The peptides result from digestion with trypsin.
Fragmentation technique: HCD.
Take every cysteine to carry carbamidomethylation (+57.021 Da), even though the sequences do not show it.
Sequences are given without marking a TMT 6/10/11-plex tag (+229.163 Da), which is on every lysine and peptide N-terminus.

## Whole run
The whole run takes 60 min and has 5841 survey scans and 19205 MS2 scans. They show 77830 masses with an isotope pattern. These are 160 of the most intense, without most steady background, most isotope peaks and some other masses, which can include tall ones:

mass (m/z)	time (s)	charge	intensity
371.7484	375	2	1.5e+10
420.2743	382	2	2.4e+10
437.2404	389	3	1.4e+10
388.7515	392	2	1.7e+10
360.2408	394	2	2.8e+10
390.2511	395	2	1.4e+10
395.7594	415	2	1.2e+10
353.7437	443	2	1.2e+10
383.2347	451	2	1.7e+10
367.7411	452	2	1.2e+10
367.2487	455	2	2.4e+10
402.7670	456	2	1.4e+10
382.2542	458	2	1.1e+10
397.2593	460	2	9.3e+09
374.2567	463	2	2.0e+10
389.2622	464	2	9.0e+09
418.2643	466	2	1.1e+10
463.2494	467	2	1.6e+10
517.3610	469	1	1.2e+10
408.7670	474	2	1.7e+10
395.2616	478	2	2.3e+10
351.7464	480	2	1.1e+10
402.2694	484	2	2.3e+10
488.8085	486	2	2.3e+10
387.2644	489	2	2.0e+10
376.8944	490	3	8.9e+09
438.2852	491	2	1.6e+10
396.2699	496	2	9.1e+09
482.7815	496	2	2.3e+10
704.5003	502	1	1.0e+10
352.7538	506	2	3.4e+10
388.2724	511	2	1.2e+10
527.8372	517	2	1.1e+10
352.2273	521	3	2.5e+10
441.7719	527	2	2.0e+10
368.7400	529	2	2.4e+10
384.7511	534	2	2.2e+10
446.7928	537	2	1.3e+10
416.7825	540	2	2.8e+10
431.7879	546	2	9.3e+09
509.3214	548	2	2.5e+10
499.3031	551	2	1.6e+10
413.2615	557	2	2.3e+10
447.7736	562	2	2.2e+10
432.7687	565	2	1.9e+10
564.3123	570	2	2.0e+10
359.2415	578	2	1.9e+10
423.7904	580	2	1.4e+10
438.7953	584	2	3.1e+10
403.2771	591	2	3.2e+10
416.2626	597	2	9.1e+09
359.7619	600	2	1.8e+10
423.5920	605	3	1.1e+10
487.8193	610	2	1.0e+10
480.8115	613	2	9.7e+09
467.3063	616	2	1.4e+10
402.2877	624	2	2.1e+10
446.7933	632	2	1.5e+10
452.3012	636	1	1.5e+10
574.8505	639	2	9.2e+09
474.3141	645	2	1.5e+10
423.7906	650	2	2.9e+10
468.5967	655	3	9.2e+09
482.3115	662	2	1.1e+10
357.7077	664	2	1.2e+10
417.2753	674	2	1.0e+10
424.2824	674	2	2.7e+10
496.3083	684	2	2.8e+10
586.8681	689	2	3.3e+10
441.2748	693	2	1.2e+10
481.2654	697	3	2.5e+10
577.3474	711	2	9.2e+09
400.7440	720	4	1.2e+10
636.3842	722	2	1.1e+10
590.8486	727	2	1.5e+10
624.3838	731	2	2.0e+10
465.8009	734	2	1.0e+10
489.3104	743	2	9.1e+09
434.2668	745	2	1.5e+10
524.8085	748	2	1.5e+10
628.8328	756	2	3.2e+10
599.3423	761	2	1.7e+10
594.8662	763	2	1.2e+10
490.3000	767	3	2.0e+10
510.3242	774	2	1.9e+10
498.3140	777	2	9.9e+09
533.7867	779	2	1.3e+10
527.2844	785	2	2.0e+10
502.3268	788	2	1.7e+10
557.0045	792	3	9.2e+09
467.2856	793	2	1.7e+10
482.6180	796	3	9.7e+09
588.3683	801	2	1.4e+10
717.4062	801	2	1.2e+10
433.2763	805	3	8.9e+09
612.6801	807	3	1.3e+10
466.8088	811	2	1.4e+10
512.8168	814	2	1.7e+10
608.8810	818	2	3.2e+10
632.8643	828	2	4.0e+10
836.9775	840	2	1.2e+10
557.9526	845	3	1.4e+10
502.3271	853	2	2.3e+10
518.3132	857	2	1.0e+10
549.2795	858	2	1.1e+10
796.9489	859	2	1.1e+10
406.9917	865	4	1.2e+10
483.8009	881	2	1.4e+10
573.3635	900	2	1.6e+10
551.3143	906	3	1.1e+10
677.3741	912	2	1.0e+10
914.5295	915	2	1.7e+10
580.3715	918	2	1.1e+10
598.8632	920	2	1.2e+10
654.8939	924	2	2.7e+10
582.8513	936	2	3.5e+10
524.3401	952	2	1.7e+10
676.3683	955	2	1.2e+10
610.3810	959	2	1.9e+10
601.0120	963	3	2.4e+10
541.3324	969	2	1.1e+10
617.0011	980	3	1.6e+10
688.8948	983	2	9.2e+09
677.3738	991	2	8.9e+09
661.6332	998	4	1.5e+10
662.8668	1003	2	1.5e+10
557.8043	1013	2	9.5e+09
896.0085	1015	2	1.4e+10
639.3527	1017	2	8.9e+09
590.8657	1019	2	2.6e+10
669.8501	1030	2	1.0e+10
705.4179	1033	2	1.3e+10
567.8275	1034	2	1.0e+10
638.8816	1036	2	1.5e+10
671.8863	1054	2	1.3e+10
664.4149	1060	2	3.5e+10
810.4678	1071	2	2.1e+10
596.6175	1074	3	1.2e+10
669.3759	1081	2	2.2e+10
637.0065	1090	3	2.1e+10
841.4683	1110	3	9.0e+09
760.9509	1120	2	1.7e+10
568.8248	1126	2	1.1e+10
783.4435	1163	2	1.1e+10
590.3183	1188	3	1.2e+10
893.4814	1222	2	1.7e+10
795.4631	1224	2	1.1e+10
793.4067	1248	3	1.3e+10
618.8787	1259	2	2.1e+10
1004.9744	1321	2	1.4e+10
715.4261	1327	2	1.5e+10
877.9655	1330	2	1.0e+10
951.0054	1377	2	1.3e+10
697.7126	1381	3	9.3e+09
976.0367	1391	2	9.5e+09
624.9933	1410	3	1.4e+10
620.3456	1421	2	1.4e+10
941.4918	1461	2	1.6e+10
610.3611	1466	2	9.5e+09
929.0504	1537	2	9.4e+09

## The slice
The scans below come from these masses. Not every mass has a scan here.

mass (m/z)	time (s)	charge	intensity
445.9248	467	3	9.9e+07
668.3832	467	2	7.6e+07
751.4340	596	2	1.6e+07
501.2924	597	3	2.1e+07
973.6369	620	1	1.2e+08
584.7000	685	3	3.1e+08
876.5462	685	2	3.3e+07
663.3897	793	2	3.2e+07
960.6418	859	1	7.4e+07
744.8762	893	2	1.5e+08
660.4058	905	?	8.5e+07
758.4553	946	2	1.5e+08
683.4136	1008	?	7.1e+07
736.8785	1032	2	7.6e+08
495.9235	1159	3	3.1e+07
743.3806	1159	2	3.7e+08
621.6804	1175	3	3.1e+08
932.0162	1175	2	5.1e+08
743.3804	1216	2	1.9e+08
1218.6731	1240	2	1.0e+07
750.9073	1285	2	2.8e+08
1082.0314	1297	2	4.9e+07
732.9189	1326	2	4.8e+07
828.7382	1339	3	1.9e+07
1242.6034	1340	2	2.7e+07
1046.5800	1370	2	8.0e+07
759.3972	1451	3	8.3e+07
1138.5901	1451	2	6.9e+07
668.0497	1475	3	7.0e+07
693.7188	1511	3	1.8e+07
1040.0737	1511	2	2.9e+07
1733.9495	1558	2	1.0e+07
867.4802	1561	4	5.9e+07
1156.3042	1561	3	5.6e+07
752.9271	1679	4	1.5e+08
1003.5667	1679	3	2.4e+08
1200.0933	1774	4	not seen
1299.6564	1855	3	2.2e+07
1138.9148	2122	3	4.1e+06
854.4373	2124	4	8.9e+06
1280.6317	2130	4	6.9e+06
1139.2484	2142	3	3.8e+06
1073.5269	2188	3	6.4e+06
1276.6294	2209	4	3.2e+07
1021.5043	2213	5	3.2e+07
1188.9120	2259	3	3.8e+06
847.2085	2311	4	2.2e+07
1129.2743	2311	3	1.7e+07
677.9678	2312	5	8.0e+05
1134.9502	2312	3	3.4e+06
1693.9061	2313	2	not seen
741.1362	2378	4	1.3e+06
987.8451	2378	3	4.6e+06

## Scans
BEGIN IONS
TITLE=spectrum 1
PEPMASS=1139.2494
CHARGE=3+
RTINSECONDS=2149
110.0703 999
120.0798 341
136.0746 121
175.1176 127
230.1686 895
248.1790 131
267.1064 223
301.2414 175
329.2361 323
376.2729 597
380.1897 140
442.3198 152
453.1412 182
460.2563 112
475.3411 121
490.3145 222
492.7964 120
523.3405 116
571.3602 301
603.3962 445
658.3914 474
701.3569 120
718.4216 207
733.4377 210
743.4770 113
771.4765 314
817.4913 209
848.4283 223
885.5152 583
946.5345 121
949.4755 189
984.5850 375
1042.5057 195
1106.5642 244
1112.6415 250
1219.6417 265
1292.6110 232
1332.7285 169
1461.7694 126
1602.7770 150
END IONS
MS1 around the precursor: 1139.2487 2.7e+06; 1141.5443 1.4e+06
Putative peptide: VLESINVQMDEDTLHEILCEVDLNK isolated at M+1 (near certain, 99%)
Fragment ions: 376.2729 y1 | 490.3145 y2 | 603.3962 y3 | 718.4216 y4 | 817.4913 y5 | 946.5345 y6 | 1106.5642 y7 | 1219.6417 y8 | 1332.7285 y9 | 1461.7694 y10 | 329.2361 b1 | 442.3198 b2 | 571.3602 b3 | 658.3914 b4 | 771.4765 b5 | 885.5152 b6 | 984.5850 b7 | 1112.6415 b8 | 1602.7770 b12 | 301.2414 a1 | 743.4770 a5 | 267.1064 HE internal | 380.1897 LHE internal | 110.0703 Imm-H | 230.1686 cleaved tag

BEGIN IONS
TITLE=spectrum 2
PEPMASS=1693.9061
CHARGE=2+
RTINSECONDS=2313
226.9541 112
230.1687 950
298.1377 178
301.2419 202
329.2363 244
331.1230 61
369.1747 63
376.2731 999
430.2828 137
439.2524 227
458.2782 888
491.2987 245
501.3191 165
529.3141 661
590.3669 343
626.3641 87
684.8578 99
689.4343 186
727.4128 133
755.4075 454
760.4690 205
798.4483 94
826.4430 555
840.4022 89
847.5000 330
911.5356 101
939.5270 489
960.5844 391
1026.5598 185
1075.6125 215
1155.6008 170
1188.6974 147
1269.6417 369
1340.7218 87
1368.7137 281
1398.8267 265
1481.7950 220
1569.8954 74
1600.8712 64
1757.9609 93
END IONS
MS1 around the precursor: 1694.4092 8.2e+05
Putative peptide: VEAPEALSENVLFGMGNPLLDISAVVDK isolated at M+1 (near certain, 99%)
Fragment ions: 376.2731 y1 | 491.2987 y2 | 590.3669 y3 | 689.4343 y4 | 760.4690 y5 | 847.5000 y6 | 960.5844 y7 | 1075.6125 y8 | 1188.6974 y9 | 1398.8267 y11 | 1569.8954 y13 | 1757.9609 y15 | 329.2363 b1 | 458.2782 b2 | 529.3141 b3 | 626.3641 b4 | 755.4075 b5 | 826.4430 b6 | 939.5270 b7 | 1026.5598 b8 | 1155.6008 b9 | 1269.6417 b10 | 1368.7137 b11 | 1481.7950 b12 | 301.2419 a1 | 430.2828 a2 | 501.3191 a3 | 727.4128 a5 | 798.4483 a6 | 911.5356 a7 | 1340.7218 a11 | 298.1377 EAP internal | 331.1230 SEN internal | 369.1747 APEA internal | 439.2524 PLLD internal | 230.1687 cleaved tag

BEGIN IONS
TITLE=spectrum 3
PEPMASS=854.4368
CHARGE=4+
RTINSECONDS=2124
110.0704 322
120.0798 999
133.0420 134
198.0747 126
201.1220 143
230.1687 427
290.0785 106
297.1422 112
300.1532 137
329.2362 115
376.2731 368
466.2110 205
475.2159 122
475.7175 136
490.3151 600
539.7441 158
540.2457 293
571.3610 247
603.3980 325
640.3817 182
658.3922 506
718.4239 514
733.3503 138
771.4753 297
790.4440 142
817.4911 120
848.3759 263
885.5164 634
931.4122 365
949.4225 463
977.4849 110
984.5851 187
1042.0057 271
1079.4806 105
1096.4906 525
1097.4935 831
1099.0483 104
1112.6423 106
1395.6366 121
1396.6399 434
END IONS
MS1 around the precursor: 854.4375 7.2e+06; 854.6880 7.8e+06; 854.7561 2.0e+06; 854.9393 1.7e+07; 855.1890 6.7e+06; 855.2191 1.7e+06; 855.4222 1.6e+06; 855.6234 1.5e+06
Putative peptide: VLESINVQMDEDTLHEILCEVDLNK (near certain, 99%)
Fragment ions: 376.2731 y1 | 490.3151 y2 | 603.3980 y3 | 718.4239 y4 | 817.4911 y5 | 329.2362 b1 | 571.3610 b3 | 658.3922 b4 | 771.4753 b5 | 885.5164 b6 | 984.5851 b7 | 1112.6423 b8 | 977.4849 b15^2 | 1042.0057 b16^2 | 640.3817 b4-18 | 201.1220 SI internal | 290.0785 CE internal | 110.0704 Imm-H | 133.0420 Imm-C(cam) | 230.1687 cleaved tag

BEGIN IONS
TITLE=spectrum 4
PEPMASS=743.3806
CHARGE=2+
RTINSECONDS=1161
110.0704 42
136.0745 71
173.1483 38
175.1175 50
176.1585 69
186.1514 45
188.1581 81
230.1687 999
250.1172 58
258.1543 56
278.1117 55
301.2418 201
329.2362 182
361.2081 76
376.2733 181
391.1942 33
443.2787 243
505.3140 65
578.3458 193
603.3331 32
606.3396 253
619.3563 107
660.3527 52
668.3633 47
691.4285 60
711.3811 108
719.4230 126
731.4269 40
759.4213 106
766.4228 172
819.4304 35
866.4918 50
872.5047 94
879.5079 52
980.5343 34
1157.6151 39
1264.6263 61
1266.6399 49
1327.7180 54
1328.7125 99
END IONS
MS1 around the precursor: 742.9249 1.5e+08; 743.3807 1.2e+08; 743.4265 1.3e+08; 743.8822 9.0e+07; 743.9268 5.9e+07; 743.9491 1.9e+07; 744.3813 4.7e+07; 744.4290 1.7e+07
Putative peptide: MIEGVLYEM(ox)R (very likely, 90%)
Fragment ions: 175.1175 y1 | 361.2081 b1 | 603.3331 b3 | 660.3527 b4 | 759.4213 b5 | 872.5047 b6 | 258.1543 y2-64 | 819.4304 y7-64 | 731.4269 a5 | 711.3811 p-64^2 | 136.0745 Imm-Y | 230.1687 cleaved tag
Apparently also in the isolation window: VNYIFNEK (2+), giving 376.2733 y1 | 443.2787 b2 | 505.3140 y2 | 606.3396 b3 | 619.3563 y3 | 719.4230 b4 | 766.4228 y4 | 866.4918 b5 | 879.5079 y5 | 980.5343 b6

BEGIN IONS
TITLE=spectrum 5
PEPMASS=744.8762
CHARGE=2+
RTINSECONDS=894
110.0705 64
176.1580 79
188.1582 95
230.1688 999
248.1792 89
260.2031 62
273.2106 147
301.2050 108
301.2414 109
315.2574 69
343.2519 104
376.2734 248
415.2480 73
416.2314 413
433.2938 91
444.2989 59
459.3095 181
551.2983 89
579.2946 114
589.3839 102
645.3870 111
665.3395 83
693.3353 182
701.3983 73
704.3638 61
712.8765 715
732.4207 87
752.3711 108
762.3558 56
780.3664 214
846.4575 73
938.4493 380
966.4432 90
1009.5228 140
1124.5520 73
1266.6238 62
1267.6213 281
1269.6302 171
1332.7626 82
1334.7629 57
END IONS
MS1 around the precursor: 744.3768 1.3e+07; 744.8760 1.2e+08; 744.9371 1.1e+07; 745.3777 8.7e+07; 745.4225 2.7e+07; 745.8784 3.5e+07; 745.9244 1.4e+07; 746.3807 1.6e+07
Putative peptide: ADYNSWM(ox)K (near certain, 99%)
Fragment ions: 376.2734 y1 | 301.2050 b1 | 416.2314 b2 | 579.2946 b3 | 693.3353 b4 | 780.3664 b5 | 966.4432 b6 | 459.3095 y2-64 | 645.3870 y3-64 | 732.4207 y4-64 | 846.4575 y5-64 | 1009.5228 y6-64 | 1124.5520 y7-64 | 762.3558 b5-18 | 273.2106 a1 | 551.2983 a3 | 665.3395 a4 | 752.3711 a5 | 938.4493 a6 | 712.8765 p-64^2 | 230.1688 cleaved tag

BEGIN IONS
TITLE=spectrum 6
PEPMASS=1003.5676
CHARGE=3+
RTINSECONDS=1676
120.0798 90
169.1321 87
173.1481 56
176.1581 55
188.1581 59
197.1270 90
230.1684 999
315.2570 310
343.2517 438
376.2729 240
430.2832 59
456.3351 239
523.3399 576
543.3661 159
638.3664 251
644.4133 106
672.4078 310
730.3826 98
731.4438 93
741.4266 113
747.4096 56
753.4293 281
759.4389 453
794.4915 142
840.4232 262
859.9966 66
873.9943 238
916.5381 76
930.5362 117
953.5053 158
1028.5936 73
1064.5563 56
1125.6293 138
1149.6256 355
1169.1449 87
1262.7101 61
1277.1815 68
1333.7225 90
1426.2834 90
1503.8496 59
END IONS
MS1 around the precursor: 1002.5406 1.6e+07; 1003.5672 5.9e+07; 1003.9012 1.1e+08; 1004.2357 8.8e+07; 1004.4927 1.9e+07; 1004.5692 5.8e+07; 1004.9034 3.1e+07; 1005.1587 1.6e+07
Putative peptide: ILSESPPPARLDIQLPVISDDFK (near certain, 99%)
Fragment ions: 376.2729 y1 | 523.3399 y2 | 638.3664 y3 | 840.4232 y5 | 953.5053 y6 | 1149.6256 y8 | 1262.7101 y9 | 1503.8496 y11 | 1125.6293 y18^2 | 1169.1449 y19^2 | 1277.1815 y21^2 | 1333.7225 y22^2 | 343.2517 b1 | 456.3351 b2 | 543.3661 b3 | 672.4078 b4 | 759.4389 b5 | 753.4293 b12^2 | 873.9943 b14^2 | 930.5362 b15^2 | 1028.5936 b17^2 | 741.4266 b5-18 | 315.2570 a1 | 644.4133 a4 | 731.4438 a5 | 169.1321 PV-28 internal | 197.1270 PV internal | 120.0798 Imm-F | 230.1684 cleaved tag

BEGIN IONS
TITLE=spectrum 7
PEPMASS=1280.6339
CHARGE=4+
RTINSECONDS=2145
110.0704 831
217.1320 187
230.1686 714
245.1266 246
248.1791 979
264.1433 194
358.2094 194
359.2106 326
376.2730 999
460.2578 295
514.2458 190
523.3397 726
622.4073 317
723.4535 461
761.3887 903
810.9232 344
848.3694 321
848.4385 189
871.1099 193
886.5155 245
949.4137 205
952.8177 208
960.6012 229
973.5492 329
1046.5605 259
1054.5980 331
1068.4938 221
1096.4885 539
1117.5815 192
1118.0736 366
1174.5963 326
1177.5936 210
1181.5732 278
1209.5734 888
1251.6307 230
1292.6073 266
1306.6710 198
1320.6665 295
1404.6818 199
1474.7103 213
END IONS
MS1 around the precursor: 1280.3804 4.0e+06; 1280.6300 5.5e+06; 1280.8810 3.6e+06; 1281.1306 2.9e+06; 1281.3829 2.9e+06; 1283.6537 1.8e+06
Putative peptide: LKPESM(ox)YETWEDDLDGIHIVAFAEEADPDGYEFLETLK (toss-up, 40%); or M(ox)FEFYERVSGARMHAAYIRPGGVHQDLPLGLMDDIYQFSK (long shot, 15%); or LKPESMYETWEDDLDGIHIVAFAEEADP(ox)DGYEFLETLK (long shot, 5%); or LKP(ox)ESMYETWEDDLDGIHIVAFAEEADPDGYEFLETLK (long shot, 5%); or another sequence or form (long shot, 35%)
Fragment ions under the best match: 376.2730 y1 | 110.0704 Imm-H | 230.1686 cleaved tag

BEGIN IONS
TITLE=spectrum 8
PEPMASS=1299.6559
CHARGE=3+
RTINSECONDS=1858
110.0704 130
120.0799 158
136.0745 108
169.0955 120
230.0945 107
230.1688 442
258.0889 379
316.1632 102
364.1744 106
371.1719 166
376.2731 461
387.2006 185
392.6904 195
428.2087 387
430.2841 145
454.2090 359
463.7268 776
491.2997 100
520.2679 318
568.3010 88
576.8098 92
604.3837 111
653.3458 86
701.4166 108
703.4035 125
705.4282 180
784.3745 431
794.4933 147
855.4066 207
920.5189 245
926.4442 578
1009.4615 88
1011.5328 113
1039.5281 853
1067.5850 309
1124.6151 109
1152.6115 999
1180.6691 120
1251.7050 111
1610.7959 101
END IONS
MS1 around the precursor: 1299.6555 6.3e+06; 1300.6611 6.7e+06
Putative peptide: SHNTDAALLPCITYPAFALDDEALFSQTLDK isolated at M+1 (near certain, 99%)
Fragment ions: 376.2731 y1 | 491.2997 y2 | 604.3837 y3 | 705.4282 y4 | 920.5189 y6 | 1067.5850 y7 | 1180.6691 y8 | 1251.7050 y9 | 1610.7959 y12 | 568.3010 b3 | 784.3745 b5 | 392.6904 b5^2 | 855.4066 b6 | 428.2087 b6^2 | 926.4442 b7 | 463.7268 b7^2 | 1039.5281 b8 | 520.2679 b8^2 | 1152.6115 b9 | 576.8098 b9^2 | 1011.5328 a8 | 1124.6151 a9 | 169.0955 PA internal | 230.0945 PC-28 internal | 258.0889 PC internal | 316.1632 PAF internal | 371.1719 LPC internal | 387.2006 PAFA internal | 110.0704 Imm-H | 120.0799 Imm-F | 136.0745 Imm-Y | 230.1688 cleaved tag

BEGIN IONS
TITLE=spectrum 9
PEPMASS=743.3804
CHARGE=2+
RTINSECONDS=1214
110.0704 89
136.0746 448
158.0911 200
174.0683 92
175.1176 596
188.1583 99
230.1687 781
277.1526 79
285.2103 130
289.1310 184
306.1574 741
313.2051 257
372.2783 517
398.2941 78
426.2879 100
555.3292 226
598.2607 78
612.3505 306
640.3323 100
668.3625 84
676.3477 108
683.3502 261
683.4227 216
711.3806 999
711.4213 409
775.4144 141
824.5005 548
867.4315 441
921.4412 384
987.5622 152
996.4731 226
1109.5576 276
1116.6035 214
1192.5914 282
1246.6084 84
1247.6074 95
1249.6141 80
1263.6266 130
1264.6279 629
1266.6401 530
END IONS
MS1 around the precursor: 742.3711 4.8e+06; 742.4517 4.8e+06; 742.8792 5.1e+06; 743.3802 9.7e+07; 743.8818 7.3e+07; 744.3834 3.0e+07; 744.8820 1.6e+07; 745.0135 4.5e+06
Putative peptide: M(ox)IEGVLYEMR (near certain, 99%)
Fragment ions: 175.1176 y1 | 306.1574 y2 | 598.2607 y4 | 867.4315 y7 | 996.4731 y8 | 1109.5576 y9 | 676.3477 b4 | 775.4144 b5 | 158.0911 y1-17 | 289.1310 y2-17 | 426.2879 b2-64 | 555.3292 b3-64 | 612.3505 b4-64 | 711.4213 b5-64 | 824.5005 b6-64 | 987.5622 b7-64 | 1116.6035 b8-64 | 711.3806 p-64^2 | 136.0746 Imm-Y | 230.1687 cleaved tag

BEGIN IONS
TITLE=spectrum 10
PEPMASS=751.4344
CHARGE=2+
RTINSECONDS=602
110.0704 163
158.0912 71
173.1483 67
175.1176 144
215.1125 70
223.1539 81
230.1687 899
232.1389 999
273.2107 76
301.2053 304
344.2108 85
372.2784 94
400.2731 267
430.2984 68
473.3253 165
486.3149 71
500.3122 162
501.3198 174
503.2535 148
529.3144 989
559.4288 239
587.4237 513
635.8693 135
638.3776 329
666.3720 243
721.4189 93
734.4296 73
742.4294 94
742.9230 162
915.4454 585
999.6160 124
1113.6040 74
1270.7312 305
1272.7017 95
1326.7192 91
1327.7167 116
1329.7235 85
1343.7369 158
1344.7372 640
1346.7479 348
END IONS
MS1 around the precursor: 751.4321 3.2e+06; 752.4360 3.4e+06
Putative peptide: KPVSEVGDGR (very likely, 90%)
Fragment ions: 175.1176 y1 | 232.1389 y2 | 503.2535 y5 | 915.4454 y9 | 587.4237 b1 | 999.6160 b5 | 500.3122 b5^2 | 1270.7312 b8 | 635.8693 b8^2 | 158.0912 y1-17 | 215.1125 y2-17 | 559.4288 a1 | 742.4294 p-18^2 | 742.9230 p-17^2 | 230.1687 cleaved tag

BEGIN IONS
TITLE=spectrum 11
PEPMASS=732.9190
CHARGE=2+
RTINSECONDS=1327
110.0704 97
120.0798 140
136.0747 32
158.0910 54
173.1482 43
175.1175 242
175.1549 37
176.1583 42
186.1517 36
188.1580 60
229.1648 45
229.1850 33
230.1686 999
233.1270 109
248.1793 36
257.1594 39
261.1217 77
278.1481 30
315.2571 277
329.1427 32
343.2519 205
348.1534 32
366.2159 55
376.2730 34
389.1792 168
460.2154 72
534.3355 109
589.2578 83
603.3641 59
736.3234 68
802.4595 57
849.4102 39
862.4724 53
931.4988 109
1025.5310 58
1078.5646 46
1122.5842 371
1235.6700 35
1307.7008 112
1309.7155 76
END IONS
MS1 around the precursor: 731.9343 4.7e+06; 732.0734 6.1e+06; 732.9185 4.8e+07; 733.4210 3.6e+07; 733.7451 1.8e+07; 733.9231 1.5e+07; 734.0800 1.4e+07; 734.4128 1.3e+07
Putative peptide: LPYQAEFLVR (near certain, 99%)
Fragment ions: 175.1175 y1 | 534.3355 y4 | 862.4724 y7 | 1025.5310 y8 | 1122.5842 y9 | 343.2519 b1 | 603.3641 b3 | 802.4595 b5 | 931.4988 b6 | 1078.5646 b7 | 158.0910 y1-17 | 257.1594 y2-17 | 315.2571 a1 | 233.1270 PY-28 internal | 261.1217 PY internal | 329.1427 QAE internal | 348.1534 AEF internal | 389.1792 PYQ internal | 460.2154 PYQA internal | 589.2578 PYQAE internal | 736.3234 PYQAEF internal | 120.0798 Imm-F | 136.0747 Imm-Y | 230.1686 cleaved tag

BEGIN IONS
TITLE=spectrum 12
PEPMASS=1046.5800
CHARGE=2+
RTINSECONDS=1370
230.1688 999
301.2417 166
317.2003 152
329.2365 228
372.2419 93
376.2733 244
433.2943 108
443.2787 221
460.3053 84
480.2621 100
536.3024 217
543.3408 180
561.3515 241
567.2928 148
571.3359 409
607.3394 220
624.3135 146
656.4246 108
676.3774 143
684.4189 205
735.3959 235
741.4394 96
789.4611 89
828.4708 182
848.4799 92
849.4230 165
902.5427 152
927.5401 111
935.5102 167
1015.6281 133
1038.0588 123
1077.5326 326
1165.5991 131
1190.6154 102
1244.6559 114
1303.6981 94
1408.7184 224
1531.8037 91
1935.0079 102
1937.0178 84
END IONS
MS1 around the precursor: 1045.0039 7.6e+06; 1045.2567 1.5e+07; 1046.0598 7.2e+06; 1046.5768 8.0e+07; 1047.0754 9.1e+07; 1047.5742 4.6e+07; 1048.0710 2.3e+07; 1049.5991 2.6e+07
Putative peptide: SYSGPQIDILIDQGK (near certain, 99%)
Fragment ions: 376.2733 y1 | 433.2943 y2 | 561.3515 y3 | 676.3774 y4 | 789.4611 y5 | 902.5427 y6 | 1015.6281 y7 | 317.2003 b1 | 480.2621 b2 | 567.2928 b3 | 624.3135 b4 | 849.4230 b6 | 1077.5326 b8 | 1190.6154 b9 | 1303.6981 b10 | 1531.8037 b12 | 543.3408 y3-18 | 1038.0588 p-17^2 | 230.1688 cleaved tag
Apparently also in the isolation window: VNQIGSVTESLQACK (2+), giving 443.2787 b2 | 536.3024 y2 | 571.3359 b3 | 607.3394 y3 | 684.4189 b4 | 735.3959 y4 | 741.4394 b5 | 828.4708 b6 | 848.4799 y5 | 927.5401 b7 | 935.5102 y6 | 1165.5991 y8 | 1244.6559 b10 | 1408.7184 y11

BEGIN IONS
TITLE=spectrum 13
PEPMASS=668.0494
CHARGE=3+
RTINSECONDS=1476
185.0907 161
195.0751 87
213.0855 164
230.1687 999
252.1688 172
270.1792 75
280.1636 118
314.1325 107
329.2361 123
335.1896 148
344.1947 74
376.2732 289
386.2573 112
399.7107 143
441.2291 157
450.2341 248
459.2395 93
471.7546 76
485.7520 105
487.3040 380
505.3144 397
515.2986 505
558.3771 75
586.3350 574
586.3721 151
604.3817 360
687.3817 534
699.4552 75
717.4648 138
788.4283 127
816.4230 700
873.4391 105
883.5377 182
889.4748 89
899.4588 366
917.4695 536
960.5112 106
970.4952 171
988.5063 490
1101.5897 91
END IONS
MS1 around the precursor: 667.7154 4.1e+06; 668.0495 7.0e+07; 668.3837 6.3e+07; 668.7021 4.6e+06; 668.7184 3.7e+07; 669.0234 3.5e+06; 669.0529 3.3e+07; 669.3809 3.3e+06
Putative peptide: VGEATETALTT(-h2o)LVEK (toss-up, 45%); or VGEATETALT(-h2o)TLVEK (toss-up, 45%)
Fragment ions under the best match: 376.2732 y1 | 505.3144 y2 | 604.3817 y3 | 717.4648 y4 | 329.2361 b1 | 386.2573 b2 | 515.2986 b3 | 586.3350 b4 | 687.3817 b5 | 816.4230 b6 | 917.4695 b7 | 988.5063 b8 | 1101.5897 b9 | 586.3721 y3-18 | 699.4552 y4-18 | 883.5377 y6-18 | 899.4588 b7-18 | 970.4952 b8-18 | 487.3040 a3 | 788.4283 a6 | 889.4748 a7 | 960.5112 a8 | 185.0907 TT(-h2o) internal | 230.1687 cleaved tag

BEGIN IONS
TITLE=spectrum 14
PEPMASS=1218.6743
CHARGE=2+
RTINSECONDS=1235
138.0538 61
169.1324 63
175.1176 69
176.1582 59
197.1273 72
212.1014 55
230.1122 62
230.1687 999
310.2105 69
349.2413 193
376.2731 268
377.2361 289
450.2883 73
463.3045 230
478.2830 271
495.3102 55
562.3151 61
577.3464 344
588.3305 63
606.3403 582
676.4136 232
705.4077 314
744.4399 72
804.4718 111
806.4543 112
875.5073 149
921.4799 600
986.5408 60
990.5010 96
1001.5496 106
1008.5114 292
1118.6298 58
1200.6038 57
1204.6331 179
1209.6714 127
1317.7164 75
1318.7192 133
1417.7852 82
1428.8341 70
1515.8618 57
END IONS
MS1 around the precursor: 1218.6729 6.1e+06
Putative peptide: FTQVTDSPVLLQAQVNSK isolated at M+3 (toss-up, 50%); or FTQVTDSPVLLQ(deam)AQVNSK isolated at M+2 (toss-up, 40%)
Fragment ions under the best match: 376.2731 y1 | 463.3045 y2 | 577.3464 y3 | 676.4136 y4 | 804.4718 y5 | 875.5073 y6 | 377.2361 b1 | 478.2830 b2 | 606.3403 b3 | 705.4077 b4 | 806.4543 b5 | 921.4799 b6 | 1008.5114 b7 | 1204.6331 b9 | 1317.7164 b10 | 986.5408 y7-17 | 588.3305 b3-18 | 990.5010 b7-18 | 349.2413 a1 | 450.2883 a2 | 169.1324 PV-28 internal | 197.1273 PV internal | 212.1014 TQ-18 internal | 230.1122 TQ internal | 310.2105 PVL internal | 230.1687 cleaved tag | 1318.7192 b10 iso1

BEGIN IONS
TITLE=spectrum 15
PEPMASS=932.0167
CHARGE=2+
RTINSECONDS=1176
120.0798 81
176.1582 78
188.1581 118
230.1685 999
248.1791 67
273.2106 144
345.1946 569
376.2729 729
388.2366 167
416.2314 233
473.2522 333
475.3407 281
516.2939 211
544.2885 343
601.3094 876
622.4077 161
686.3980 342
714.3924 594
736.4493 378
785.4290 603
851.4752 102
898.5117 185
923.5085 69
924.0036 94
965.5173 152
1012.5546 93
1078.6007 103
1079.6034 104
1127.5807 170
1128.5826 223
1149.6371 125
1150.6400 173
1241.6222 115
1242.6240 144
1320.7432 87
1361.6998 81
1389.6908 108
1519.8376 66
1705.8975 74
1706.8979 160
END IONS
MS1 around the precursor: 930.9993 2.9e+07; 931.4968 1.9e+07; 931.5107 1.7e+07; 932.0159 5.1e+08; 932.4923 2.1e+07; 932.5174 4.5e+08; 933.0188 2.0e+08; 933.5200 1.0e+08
Putative peptide: DAGAGIALNDNFVK (near certain, 99%)
Fragment ions: 376.2729 y1 | 475.3407 y2 | 622.4077 y3 | 736.4493 y4 | 851.4752 y5 | 965.5173 y6 | 1078.6007 y7 | 1149.6371 y8 | 345.1946 b1 | 416.2314 b2 | 473.2522 b3 | 544.2885 b4 | 601.3094 b5 | 714.3924 b6 | 785.4290 b7 | 898.5117 b8 | 1012.5546 b9 | 1127.5807 b10 | 1241.6222 b11 | 388.2366 a2 | 516.2939 a4 | 686.3980 a6 | 923.5085 p-17^2 | 120.0798 Imm-F | 230.1685 cleaved tag | 924.0036 p-17^2 iso1 | 1079.6034 y7 iso1 | 1128.5826 b10 iso1 | 1150.6400 y8 iso1 | 1242.6240 b11 iso1

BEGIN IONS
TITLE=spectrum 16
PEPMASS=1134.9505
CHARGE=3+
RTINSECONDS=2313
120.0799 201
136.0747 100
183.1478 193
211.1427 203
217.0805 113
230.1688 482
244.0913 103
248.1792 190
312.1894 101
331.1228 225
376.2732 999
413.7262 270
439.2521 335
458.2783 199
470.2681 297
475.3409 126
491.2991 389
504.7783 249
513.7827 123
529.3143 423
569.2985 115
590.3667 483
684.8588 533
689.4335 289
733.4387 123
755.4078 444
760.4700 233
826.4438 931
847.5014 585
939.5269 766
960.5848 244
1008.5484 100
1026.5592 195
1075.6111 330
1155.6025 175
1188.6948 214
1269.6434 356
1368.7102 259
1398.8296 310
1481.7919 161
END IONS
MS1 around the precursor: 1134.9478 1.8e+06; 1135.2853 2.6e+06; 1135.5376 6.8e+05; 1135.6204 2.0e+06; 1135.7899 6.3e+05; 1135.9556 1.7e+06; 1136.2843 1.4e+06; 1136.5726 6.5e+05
Putative peptide: VEAPEALSENVLFGM(ox)GNPLLDISAVVDK isolated at M+1 (likely, 80%); or VEAPEALSENVLFGM(ox)GN(deam)PLLDISAVVDK (long shot, 5%); or another sequence or form (long shot, 15%)
Fragment ions under the best match: 376.2732 y1 | 491.2991 y2 | 590.3667 y3 | 689.4335 y4 | 760.4700 y5 | 847.5014 y6 | 960.5848 y7 | 1075.6111 y8 | 1188.6948 y9 | 1398.8296 y11 | 458.2783 b2 | 529.3143 b3 | 755.4078 b5 | 826.4438 b6 | 939.5269 b7 | 1026.5592 b8 | 1155.6025 b9 | 1269.6434 b10 | 1368.7102 b11 | 1481.7919 b12 | 1008.5484 b8-18 | 183.1478 PL-28 internal | 211.1427 PL internal | 217.0805 SE internal | 244.0913 EN internal | 331.1228 SEN internal | 439.2521 PLLD internal | 120.0799 Imm-F | 230.1688 cleaved tag

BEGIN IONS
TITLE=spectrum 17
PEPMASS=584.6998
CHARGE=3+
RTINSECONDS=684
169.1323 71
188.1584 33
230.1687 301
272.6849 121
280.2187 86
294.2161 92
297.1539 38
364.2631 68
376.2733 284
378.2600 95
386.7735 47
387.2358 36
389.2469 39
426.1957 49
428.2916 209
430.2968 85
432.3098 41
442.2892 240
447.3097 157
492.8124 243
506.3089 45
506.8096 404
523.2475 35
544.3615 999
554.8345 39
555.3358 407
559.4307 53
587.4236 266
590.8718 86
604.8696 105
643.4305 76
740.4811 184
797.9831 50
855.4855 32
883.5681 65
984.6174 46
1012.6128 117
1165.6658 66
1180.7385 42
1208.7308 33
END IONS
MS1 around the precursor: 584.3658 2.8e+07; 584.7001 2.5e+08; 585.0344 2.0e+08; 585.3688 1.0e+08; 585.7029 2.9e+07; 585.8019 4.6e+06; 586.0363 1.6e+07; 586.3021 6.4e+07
Putative peptide: KPAQEPVPAK (near certain, 99%)
Fragment ions: 376.2733 y1 | 447.3097 y2 | 544.3615 y3 | 272.6849 y3^2 | 643.4305 y4 | 740.4811 y5 | 1165.6658 y9 | 587.4236 b1 | 294.2161 b1^2 | 378.2600 b3^2 | 883.5681 b4 | 442.2892 b4^2 | 1012.6128 b5 | 506.8096 b5^2 | 555.3358 b6^2 | 1208.7308 b7 | 604.8696 b7^2 | 559.4307 a1 | 984.6174 a5 | 1180.7385 a7 | 297.1539 PAQ internal | 426.1957 PAQE internal | 523.2475 PAQEP internal | 230.1687 cleaved tag

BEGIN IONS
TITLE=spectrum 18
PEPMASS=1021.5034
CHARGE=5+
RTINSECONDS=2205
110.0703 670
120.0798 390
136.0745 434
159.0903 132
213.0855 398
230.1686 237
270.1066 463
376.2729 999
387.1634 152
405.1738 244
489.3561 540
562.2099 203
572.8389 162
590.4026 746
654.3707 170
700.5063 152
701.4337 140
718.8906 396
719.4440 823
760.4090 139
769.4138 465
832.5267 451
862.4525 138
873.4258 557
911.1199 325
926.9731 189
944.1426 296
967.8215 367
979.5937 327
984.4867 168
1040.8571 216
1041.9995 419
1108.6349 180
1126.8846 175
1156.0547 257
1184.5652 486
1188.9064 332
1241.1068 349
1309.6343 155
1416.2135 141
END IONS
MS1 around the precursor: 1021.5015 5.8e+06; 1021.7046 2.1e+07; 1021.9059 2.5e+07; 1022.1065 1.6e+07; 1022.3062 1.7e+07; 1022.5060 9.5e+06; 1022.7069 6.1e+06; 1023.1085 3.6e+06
Putative peptide: LKPESMYETWEDDLDGIHIVAFAEEADPDGYEFLETLK (near certain, 99%)
Fragment ions: 376.2729 y1 | 489.3561 y2 | 590.4026 y3 | 719.4440 y4 | 832.5267 y5 | 979.5937 y6 | 1108.6349 y7 | 700.5063 b2 | 572.8389 b6^2 | 654.3707 b7^2 | 718.8906 b8^2 | 769.4138 b9^2 | 862.4525 b10^2 | 926.9731 b11^2 | 984.4867 b12^2 | 1041.9995 b13^2 | 1156.0547 b15^2 | 1184.5652 b16^2 | 1241.1068 b17^2 | 1309.6343 b18^2 | 873.4258 b18^3 | 911.1199 b19^3 | 944.1426 b20^3 | 967.8215 b21^3 | 701.4337 y4-18 | 760.4090 b9-18^2 | 213.0855 DP internal | 270.1066 PDG internal | 562.2099 PDGYE internal | 110.0703 Imm-H | 120.0798 Imm-F | 136.0745 Imm-Y | 159.0903 Imm-W | 230.1686 cleaved tag

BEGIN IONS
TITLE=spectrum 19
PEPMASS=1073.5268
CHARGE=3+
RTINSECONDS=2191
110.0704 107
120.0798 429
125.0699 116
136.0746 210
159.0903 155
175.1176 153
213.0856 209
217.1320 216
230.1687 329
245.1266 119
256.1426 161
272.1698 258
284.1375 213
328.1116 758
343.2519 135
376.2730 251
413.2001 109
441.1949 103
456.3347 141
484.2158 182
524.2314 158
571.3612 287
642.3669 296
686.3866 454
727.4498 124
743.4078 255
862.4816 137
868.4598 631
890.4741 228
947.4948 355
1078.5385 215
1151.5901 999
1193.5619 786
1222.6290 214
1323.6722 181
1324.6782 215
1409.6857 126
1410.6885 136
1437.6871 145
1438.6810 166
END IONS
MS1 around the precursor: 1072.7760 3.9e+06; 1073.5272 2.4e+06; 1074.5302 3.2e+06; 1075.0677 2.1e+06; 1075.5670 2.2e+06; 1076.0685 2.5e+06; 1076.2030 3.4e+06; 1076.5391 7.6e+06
Putative peptide: LLDDGFGMDPFP(ox)DDLTAPWPEWALPR isolated at M+2 (likely, 70%); or LLDDGFGMDP(ox)FPDDLTAPWPEWALPR isolated at M+2 (long shot, 20%)
Fragment ions under the best match: 175.1176 y1 | 272.1698 y2 | 642.3669 y5 | 868.4598 y7 | 1151.5901 y9 | 1222.6290 y10 | 1323.6722 y11 | 343.2519 b1 | 456.3347 b2 | 571.3612 b3 | 686.3866 b4 | 743.4078 b5 | 890.4741 b6 | 947.4948 b7 | 1078.5385 b8 | 1193.5619 b9 | 1437.6871 b11 | 862.4816 a6 | 1409.6857 a11 | 213.0856 DP internal | 217.1320 PF-28 internal | 245.1266 PF internal | 256.1426 PW-28 internal | 284.1375 PW internal | 484.2158 PEWA internal | 120.0798 Imm-F | 159.0903 Imm-W | 230.1687 cleaved tag | 1324.6782 y11 iso1 | 1410.6885 a11 iso1 | 1438.6810 b11 iso1

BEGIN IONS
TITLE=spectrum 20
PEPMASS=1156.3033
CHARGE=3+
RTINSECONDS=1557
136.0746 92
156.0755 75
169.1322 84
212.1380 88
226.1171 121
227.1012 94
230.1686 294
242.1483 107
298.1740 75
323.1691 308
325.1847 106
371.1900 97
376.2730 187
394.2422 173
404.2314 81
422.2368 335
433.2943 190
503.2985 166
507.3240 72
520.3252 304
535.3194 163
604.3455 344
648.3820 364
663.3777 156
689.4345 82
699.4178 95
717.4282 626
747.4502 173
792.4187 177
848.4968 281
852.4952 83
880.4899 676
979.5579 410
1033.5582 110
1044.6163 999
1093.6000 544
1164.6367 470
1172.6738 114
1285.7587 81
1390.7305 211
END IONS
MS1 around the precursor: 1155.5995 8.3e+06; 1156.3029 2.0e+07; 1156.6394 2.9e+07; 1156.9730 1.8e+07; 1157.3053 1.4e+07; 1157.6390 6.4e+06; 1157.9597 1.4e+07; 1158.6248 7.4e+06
Putative peptide: SSVTLYVNAPEPPQVLQELQPVTVQSGK (near certain, 99%)
Fragment ions: 376.2730 y1 | 433.2943 y2 | 520.3252 y3 | 648.3820 y4 | 747.4502 y5 | 848.4968 y6 | 1044.6163 y8 | 1172.6738 y9 | 1285.7587 y10 | 404.2314 b2 | 503.2985 b3 | 604.3455 b4 | 717.4282 b5 | 880.4899 b6 | 979.5579 b7 | 1093.6000 b8 | 1164.6367 b9 | 1390.7305 b11 | 699.4178 b5-18 | 689.4345 a5 | 852.4952 a6 | 226.1171 PQ internal | 227.1012 PE internal | 242.1483 LQ internal | 298.1740 PVT internal | 323.1691 PPQ internal | 325.1847 PQV internal | 371.1900 LQE internal | 422.2368 PPQV internal | 535.3194 PPQVL internal | 663.3777 PPQVLQ internal | 136.0746 Imm-Y | 230.1686 cleaved tag

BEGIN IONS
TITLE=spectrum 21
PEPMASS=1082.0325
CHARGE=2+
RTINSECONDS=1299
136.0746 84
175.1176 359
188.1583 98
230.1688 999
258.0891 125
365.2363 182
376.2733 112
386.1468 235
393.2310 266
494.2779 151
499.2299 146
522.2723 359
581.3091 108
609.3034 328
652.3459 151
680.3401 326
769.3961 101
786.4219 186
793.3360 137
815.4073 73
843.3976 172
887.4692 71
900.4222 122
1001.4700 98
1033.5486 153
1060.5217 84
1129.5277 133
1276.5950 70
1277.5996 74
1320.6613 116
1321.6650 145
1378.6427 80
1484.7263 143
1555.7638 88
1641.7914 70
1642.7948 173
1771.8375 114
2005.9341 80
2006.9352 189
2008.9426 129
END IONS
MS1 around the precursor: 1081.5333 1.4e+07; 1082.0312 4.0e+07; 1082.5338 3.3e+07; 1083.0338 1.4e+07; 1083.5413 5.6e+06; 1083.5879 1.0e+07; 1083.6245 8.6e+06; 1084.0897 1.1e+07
Putative peptide: YESAYGTQFTPCQLLR (near certain, 99%)
Fragment ions: 175.1176 y1 | 786.4219 y6 | 887.4692 y7 | 1320.6613 y11 | 1641.7914 y14 | 393.2310 b1 | 522.2723 b2 | 609.3034 b3 | 680.3401 b4 | 843.3976 b5 | 900.4222 b6 | 1001.4700 b7 | 1129.5277 b8 | 1276.5950 b9 | 769.3961 y6-17 | 365.2363 a1 | 494.2779 a2 | 581.3091 a3 | 652.3459 a4 | 815.4073 a5 | 258.0891 PC internal | 386.1468 PCQ internal | 499.2299 PCQL internal | 136.0746 Imm-Y | 230.1688 cleaved tag | 1277.5996 b9 iso1 | 1321.6650 y11 iso1

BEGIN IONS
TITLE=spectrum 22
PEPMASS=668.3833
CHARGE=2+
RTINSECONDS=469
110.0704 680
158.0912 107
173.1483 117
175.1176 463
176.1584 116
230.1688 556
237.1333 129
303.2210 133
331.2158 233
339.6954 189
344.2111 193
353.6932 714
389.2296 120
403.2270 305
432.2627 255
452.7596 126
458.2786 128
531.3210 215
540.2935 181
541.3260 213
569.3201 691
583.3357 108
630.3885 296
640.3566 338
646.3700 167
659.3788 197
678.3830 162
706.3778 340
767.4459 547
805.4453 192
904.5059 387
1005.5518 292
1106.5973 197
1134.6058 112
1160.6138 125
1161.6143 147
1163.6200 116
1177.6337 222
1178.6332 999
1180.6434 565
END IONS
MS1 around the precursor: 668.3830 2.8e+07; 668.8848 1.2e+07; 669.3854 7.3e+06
Putative peptide: TTHHVVSGLR (near certain, 99%)
Fragment ions: 175.1176 y1 | 531.3210 y5 | 630.3885 y6 | 767.4459 y7 | 1005.5518 y9 | 331.2158 b1 | 432.2627 b2 | 569.3201 b3 | 706.3778 b4 | 805.4453 b5 | 403.2270 b5^2 | 904.5059 b6 | 452.7596 b6^2 | 158.0912 y1-17 | 303.2210 a1 | 541.3260 a3 | 678.3830 a4 | 659.3788 p-18^2 | 237.1333 HV internal | 110.0704 Imm-H | 230.1688 cleaved tag

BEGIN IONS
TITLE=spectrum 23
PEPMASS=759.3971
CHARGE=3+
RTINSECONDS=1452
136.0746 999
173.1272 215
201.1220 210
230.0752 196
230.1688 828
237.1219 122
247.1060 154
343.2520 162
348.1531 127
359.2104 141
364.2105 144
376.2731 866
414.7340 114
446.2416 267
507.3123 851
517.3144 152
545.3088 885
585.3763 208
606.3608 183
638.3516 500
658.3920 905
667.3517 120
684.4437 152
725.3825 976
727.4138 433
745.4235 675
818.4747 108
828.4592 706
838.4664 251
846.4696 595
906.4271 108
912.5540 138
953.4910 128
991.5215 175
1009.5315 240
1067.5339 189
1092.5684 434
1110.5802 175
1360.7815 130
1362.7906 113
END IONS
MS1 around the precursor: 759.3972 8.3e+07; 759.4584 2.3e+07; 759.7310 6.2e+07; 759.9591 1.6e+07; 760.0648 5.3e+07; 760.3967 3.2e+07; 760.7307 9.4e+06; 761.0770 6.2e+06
Putative peptide: ESVLSTYTVNDLSMMK (near certain, 99%)
Fragment ions: 376.2731 y1 | 507.3123 y2 | 638.3516 y3 | 725.3825 y4 | 838.4664 y5 | 953.4910 y6 | 1067.5339 y7 | 359.2104 b1 | 446.2416 b2 | 545.3088 b3 | 658.3920 b4 | 745.4235 b5 | 846.4696 b6 | 1009.5315 b7 | 1110.5802 b8 | 727.4138 b5-18 | 828.4592 b6-18 | 991.5215 b7-18 | 1092.5684 b8-18 | 517.3144 a3 | 818.4747 a6 | 173.1272 LS-28 internal | 201.1220 LS internal | 230.0752 ND internal | 136.0746 Imm-Y | 230.1688 cleaved tag

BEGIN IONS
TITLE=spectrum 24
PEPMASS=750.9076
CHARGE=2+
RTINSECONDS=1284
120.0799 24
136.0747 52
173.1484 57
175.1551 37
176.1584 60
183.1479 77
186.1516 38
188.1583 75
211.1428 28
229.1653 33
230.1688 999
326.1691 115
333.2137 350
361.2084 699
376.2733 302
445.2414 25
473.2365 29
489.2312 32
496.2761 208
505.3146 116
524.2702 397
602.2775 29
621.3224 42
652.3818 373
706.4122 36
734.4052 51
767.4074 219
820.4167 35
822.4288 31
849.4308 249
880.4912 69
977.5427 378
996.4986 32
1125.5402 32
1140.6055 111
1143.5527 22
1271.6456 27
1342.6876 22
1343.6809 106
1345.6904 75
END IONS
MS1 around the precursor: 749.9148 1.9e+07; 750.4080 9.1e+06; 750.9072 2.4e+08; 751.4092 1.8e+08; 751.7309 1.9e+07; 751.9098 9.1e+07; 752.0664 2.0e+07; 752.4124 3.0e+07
Putative peptide: MYPIDFEK (near certain, 99%)
Fragment ions: 376.2733 y1 | 505.3146 y2 | 652.3818 y3 | 767.4074 y4 | 880.4912 y5 | 977.5427 y6 | 1140.6055 y7 | 361.2084 b1 | 524.2702 b2 | 621.3224 b3 | 734.4052 b4 | 849.4308 b5 | 996.4986 b6 | 1125.5402 b7 | 333.2137 a1 | 496.2761 a2 | 706.4122 a4 | 183.1479 PI-28 internal | 211.1428 PI internal | 326.1691 PID internal | 473.2365 PIDF internal | 489.2312 YPID internal | 602.2775 PIDFE internal | 120.0799 Imm-F | 136.0747 Imm-Y | 230.1688 cleaved tag

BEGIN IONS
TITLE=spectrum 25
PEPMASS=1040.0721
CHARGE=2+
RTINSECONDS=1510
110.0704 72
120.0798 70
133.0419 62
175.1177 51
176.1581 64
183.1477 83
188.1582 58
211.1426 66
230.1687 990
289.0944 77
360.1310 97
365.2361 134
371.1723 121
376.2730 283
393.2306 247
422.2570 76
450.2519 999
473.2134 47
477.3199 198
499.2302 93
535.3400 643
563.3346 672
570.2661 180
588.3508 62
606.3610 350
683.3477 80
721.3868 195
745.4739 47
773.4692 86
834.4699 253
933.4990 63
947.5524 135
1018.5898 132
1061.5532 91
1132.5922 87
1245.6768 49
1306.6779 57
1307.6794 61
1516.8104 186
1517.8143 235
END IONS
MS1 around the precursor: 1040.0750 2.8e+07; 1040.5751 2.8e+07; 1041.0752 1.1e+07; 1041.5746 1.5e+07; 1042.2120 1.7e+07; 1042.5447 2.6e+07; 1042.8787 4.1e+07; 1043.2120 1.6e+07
Putative peptide: YGIPLCQAILDETK (near certain, 99%)
Fragment ions: 376.2730 y1 | 477.3199 y2 | 606.3610 y3 | 721.3868 y4 | 834.4699 y5 | 947.5524 y6 | 1018.5898 y7 | 1306.6779 y9 | 1516.8104 y11 | 393.2306 b1 | 450.2519 b2 | 563.3346 b3 | 773.4692 b5 | 933.4990 b6 | 1061.5532 b7 | 1132.5922 b8 | 1245.6768 b9 | 588.3508 y3-18 | 365.2361 a1 | 422.2570 a2 | 535.3400 a3 | 745.4739 a5 | 183.1477 IP-28 internal | 211.1426 IP internal | 289.0944 CQ internal | 360.1310 CQA internal | 371.1723 PLC internal | 473.2134 LCQA internal | 499.2302 PLCQ internal | 570.2661 PLCQA internal | 683.3477 PLCQAI internal | 133.0419 Imm-C(cam) | 230.1687 cleaved tag | 1307.6794 y9 iso1 | 1517.8143 y11 iso1

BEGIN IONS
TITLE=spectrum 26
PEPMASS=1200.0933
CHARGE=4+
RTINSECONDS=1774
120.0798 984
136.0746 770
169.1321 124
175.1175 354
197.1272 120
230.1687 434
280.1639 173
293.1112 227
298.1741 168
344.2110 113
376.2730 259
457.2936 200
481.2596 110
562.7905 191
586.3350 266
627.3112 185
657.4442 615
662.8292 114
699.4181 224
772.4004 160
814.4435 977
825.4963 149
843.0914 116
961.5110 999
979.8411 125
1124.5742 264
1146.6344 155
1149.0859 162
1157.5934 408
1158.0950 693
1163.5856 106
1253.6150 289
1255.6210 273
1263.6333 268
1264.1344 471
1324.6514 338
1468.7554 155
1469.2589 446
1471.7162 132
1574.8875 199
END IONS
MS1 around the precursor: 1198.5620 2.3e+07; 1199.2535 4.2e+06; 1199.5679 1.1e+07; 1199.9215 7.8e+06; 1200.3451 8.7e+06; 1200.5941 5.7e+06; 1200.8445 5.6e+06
Putative peptide: LNEIDFYEAFMEEPVTIPDKPNSEEEIVSFVEEHRR isolated at M+1 (very likely, 90%)
Fragment ions: 175.1175 y1 | 1157.5934 y17^2 | 1263.6333 y19^2 | 1468.7554 y23^2 | 457.2936 b2 | 586.3350 b3 | 699.4181 b4 | 814.4435 b5 | 961.5110 b6 | 1124.5742 b7 | 1253.6150 b8 | 1324.6514 b9 | 1471.7162 b10 | 1149.0859 y17-17^2 | 169.1321 PV-28 internal | 197.1272 PV internal | 280.1639 PVT-18 internal | 293.1112 YE internal | 298.1741 PVT internal | 120.0798 Imm-F | 136.0746 Imm-Y | 230.1687 cleaved tag | 1158.0950 y17^2 iso1 | 1264.1344 y19^2 iso1 | 1469.2589 y23^2 iso1

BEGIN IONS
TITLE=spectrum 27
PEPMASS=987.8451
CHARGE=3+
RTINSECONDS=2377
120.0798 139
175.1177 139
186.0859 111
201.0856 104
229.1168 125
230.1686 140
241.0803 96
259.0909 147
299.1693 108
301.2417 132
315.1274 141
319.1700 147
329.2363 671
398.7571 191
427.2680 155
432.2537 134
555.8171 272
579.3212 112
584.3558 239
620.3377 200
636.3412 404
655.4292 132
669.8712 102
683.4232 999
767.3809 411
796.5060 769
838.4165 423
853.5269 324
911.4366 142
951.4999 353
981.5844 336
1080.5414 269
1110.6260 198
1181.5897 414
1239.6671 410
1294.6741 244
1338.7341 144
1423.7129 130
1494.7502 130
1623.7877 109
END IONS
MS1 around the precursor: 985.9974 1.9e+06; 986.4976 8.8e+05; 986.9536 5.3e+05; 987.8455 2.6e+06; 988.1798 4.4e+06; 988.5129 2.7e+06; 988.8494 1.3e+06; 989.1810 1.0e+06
Putative peptide: VPGTVLGQEEVEAELTELAMGFLGSR (near certain, 99%)
Fragment ions: 175.1177 y1 | 319.1700 y3 | 432.2537 y4 | 579.3212 y5 | 636.3412 y6 | 767.3809 y7 | 838.4165 y8 | 951.4999 y9 | 1080.5414 y10 | 1181.5897 y11 | 1294.6741 y12 | 1423.7129 y13 | 1494.7502 y14 | 1623.7877 y15 | 329.2363 b1 | 584.3558 b4 | 683.4232 b5 | 796.5060 b6 | 853.5269 b7 | 981.5844 b8 | 1110.6260 b9 | 1239.6671 b10 | 1338.7341 b11 | 301.2417 a1 | 655.4292 a5 | 186.0859 GQ internal | 201.0856 EA internal | 229.1168 EV internal | 241.0803 EE-18 internal | 259.0909 EE internal | 299.1693 LGQ internal | 315.1274 GQE internal | 120.0798 Imm-F | 230.1686 cleaved tag

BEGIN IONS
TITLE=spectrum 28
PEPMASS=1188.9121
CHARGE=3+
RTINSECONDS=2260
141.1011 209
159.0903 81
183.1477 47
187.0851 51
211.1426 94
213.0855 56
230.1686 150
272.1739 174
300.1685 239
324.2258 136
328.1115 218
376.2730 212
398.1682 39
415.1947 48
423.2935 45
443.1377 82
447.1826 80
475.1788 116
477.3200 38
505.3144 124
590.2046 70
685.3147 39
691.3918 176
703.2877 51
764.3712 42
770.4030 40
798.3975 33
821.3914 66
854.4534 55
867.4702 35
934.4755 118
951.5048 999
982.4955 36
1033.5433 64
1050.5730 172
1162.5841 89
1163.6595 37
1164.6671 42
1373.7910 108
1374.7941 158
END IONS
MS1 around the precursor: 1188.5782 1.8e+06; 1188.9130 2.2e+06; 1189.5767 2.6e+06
Putative peptide: unassigned

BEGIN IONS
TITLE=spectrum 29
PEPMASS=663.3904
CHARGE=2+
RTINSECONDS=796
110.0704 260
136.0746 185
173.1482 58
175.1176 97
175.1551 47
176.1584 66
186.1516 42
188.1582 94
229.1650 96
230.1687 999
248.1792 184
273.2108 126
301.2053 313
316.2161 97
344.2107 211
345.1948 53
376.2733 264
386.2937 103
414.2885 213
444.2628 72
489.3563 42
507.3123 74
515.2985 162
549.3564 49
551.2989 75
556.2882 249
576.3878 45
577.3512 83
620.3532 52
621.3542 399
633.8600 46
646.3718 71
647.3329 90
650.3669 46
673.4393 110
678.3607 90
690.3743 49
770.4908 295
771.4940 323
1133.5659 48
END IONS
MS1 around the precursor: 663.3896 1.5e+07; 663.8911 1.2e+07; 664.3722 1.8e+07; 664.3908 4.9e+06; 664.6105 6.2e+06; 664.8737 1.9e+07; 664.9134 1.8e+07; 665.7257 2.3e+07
Putative peptide: NPDPPSLK (near certain, 99%)
Fragment ions: 376.2733 y1 | 489.3563 y2 | 576.3878 y3 | 673.4393 y4 | 770.4908 y5 | 344.2107 b1 | 556.2882 b3 | 316.2161 a1 | 230.1687 cleaved tag

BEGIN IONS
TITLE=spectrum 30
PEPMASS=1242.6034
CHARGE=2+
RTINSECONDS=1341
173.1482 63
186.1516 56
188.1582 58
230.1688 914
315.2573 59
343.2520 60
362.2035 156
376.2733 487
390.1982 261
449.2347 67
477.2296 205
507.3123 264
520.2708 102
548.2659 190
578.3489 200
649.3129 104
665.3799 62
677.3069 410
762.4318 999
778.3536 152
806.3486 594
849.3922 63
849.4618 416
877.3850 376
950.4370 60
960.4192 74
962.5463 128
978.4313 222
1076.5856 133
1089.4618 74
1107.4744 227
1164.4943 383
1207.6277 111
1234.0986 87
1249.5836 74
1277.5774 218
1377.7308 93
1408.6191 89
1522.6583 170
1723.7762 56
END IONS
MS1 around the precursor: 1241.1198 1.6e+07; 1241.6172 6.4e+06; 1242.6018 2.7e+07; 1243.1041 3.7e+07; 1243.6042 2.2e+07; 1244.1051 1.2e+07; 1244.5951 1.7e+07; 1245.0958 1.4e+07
Putative peptide: CSAEEATEGLMNLSPSAMK (near certain, 99%)
Fragment ions: 376.2733 y1 | 507.3123 y2 | 578.3489 y3 | 665.3799 y4 | 762.4318 y5 | 849.4618 y6 | 962.5463 y7 | 1076.5856 y8 | 1207.6277 y9 | 1377.7308 y11 | 390.1982 b1 | 477.2296 b2 | 548.2659 b3 | 677.3069 b4 | 806.3486 b5 | 877.3850 b6 | 978.4313 b7 | 1107.4744 b8 | 1164.4943 b9 | 1277.5774 b10 | 1408.6191 b11 | 1522.6583 b12 | 960.4192 b7-18 | 1089.4618 b8-18 | 362.2035 a1 | 449.2347 a2 | 520.2708 a3 | 649.3129 a4 | 778.3536 a5 | 849.3922 a6 | 950.4370 a7 | 1249.5836 a10 | 1234.0986 p-17^2 | 230.1688 cleaved tag

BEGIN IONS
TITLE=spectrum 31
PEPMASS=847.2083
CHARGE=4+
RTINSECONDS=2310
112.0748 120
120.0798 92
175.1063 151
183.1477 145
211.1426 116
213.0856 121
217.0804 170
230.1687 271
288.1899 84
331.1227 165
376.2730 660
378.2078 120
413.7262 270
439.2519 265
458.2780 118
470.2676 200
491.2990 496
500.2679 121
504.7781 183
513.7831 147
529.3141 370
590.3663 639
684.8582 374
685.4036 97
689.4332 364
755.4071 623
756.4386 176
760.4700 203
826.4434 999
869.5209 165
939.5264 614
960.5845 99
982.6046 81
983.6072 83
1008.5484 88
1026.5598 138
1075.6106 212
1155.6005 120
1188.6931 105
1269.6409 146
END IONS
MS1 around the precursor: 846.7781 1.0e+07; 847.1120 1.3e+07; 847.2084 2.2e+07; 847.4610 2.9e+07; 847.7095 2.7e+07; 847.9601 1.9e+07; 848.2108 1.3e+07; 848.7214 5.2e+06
Putative peptide: VEAPEALSENVLFGMGNPLLDISAVVDK (near certain, 99%)
Fragment ions: 376.2730 y1 | 491.2990 y2 | 590.3663 y3 | 689.4332 y4 | 760.4700 y5 | 960.5845 y7 | 1075.6106 y8 | 1188.6931 y9 | 458.2780 b2 | 529.3141 b3 | 755.4071 b5 | 826.4434 b6 | 939.5264 b7 | 1026.5598 b8 | 1155.6005 b9 | 1269.6409 b10 | 1008.5484 b8-18 | 183.1477 PL-28 internal | 211.1426 PL internal | 217.0804 SE internal | 331.1227 SEN internal | 439.2519 PLLD internal | 120.0798 Imm-F | 230.1687 cleaved tag

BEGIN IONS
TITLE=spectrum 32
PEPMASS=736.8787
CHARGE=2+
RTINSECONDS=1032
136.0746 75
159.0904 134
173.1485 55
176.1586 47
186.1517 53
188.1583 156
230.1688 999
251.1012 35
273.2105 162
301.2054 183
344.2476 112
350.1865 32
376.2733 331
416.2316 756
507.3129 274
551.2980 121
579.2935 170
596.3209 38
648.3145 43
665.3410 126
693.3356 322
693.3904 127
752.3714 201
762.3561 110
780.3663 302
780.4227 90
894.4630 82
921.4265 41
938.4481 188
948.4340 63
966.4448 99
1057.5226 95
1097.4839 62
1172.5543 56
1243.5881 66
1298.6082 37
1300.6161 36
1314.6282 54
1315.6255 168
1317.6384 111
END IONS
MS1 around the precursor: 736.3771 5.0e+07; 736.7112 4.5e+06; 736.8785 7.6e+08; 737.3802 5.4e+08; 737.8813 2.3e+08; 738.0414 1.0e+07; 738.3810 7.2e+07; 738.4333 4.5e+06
Against scan 5, this peptide measures about 16.00 Da lighter. The peaks in common include that scan's b1, b2, b3, b4, b5, b6 and y1.
Putative peptide: ADYNSWMK (near certain, 99%)
Fragment ions: 376.2733 y1 | 507.3129 y2 | 693.3904 y3 | 780.4227 y4 | 894.4630 y5 | 1057.5226 y6 | 1172.5543 y7 | 301.2054 b1 | 416.2316 b2 | 579.2935 b3 | 693.3356 b4 | 780.3663 b5 | 966.4448 b6 | 1097.4839 b7 | 762.3561 b5-18 | 948.4340 b6-18 | 273.2105 a1 | 551.2980 a3 | 665.3410 a4 | 752.3714 a5 | 938.4481 a6 | 136.0746 Imm-Y | 159.0904 Imm-W | 230.1688 cleaved tag

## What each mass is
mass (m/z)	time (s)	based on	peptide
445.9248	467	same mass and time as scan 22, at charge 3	TTHHVVSGLR
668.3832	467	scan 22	TTHHVVSGLR
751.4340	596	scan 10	KPVSEVGDGR
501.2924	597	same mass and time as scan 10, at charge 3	KPVSEVGDGR
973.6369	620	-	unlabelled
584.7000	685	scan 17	KPAQEPVPAK
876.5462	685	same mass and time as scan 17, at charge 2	KPAQEPVPAK
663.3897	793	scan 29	NPDPPSLK
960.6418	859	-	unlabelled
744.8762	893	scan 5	ADYNSWM(ox)K
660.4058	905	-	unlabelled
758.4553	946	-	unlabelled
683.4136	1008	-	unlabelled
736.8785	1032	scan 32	ADYNSWMK
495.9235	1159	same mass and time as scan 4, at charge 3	MIEGVLYEM(ox)R
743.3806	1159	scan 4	MIEGVLYEM(ox)R
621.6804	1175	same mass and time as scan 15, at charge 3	DAGAGIALNDNFVK
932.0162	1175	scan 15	DAGAGIALNDNFVK
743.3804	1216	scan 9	M(ox)IEGVLYEMR
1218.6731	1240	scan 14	FTQVTDSPVLLQAQVNSK isolated at M+3 (uncertain)
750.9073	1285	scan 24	MYPIDFEK
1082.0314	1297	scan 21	YESAYGTQFTPCQLLR
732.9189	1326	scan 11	LPYQAEFLVR
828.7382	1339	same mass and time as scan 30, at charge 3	CSAEEATEGLMNLSPSAMK
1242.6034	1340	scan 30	CSAEEATEGLMNLSPSAMK
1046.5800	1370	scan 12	SYSGPQIDILIDQGK
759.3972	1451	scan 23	ESVLSTYTVNDLSMMK
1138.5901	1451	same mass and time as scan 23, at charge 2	ESVLSTYTVNDLSMMK
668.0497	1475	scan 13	VGEATETALTT(-h2o)LVEK (site uncertain)
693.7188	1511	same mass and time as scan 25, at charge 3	YGIPLCQAILDETK
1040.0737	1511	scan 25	YGIPLCQAILDETK
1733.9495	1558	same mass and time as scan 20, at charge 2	SSVTLYVNAPEPPQVLQELQPVTVQSGK
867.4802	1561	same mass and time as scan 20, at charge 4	SSVTLYVNAPEPPQVLQELQPVTVQSGK
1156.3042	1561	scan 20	SSVTLYVNAPEPPQVLQELQPVTVQSGK
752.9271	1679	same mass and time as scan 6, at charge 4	ILSESPPPARLDIQLPVISDDFK
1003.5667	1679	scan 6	ILSESPPPARLDIQLPVISDDFK
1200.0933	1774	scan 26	LNEIDFYEAFMEEPVTIPDKPNSEEEIVSFVEEHRR isolated at M+1
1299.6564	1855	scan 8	SHNTDAALLPCITYPAFALDDEALFSQTLDK isolated at M+1
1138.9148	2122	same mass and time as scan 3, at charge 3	VLESINVQMDEDTLHEILCEVDLNK
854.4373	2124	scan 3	VLESINVQMDEDTLHEILCEVDLNK
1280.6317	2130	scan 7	LKPESM(ox)YETWEDDLDGIHIVAFAEEADPDGYEFLETLK (only a guess)
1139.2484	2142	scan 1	VLESINVQMDEDTLHEILCEVDLNK isolated at M+1
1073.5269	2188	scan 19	LLDDGFGMDPFP(ox)DDLTAPWPEWALPR isolated at M+2 (site uncertain)
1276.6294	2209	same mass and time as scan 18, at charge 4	LKPESMYETWEDDLDGIHIVAFAEEADPDGYEFLETLK
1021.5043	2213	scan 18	LKPESMYETWEDDLDGIHIVAFAEEADPDGYEFLETLK
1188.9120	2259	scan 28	unlabelled
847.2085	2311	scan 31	VEAPEALSENVLFGMGNPLLDISAVVDK
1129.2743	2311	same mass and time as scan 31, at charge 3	VEAPEALSENVLFGMGNPLLDISAVVDK
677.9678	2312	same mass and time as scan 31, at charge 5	VEAPEALSENVLFGMGNPLLDISAVVDK
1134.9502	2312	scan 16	VEAPEALSENVLFGM(ox)GNPLLDISAVVDK isolated at M+1 (uncertain)
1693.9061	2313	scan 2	VEAPEALSENVLFGMGNPLLDISAVVDK isolated at M+1
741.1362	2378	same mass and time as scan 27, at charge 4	VPGTVLGQEEVEAELTELAMGFLGSR
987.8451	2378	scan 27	VPGTVLGQEEVEAELTELAMGFLGSR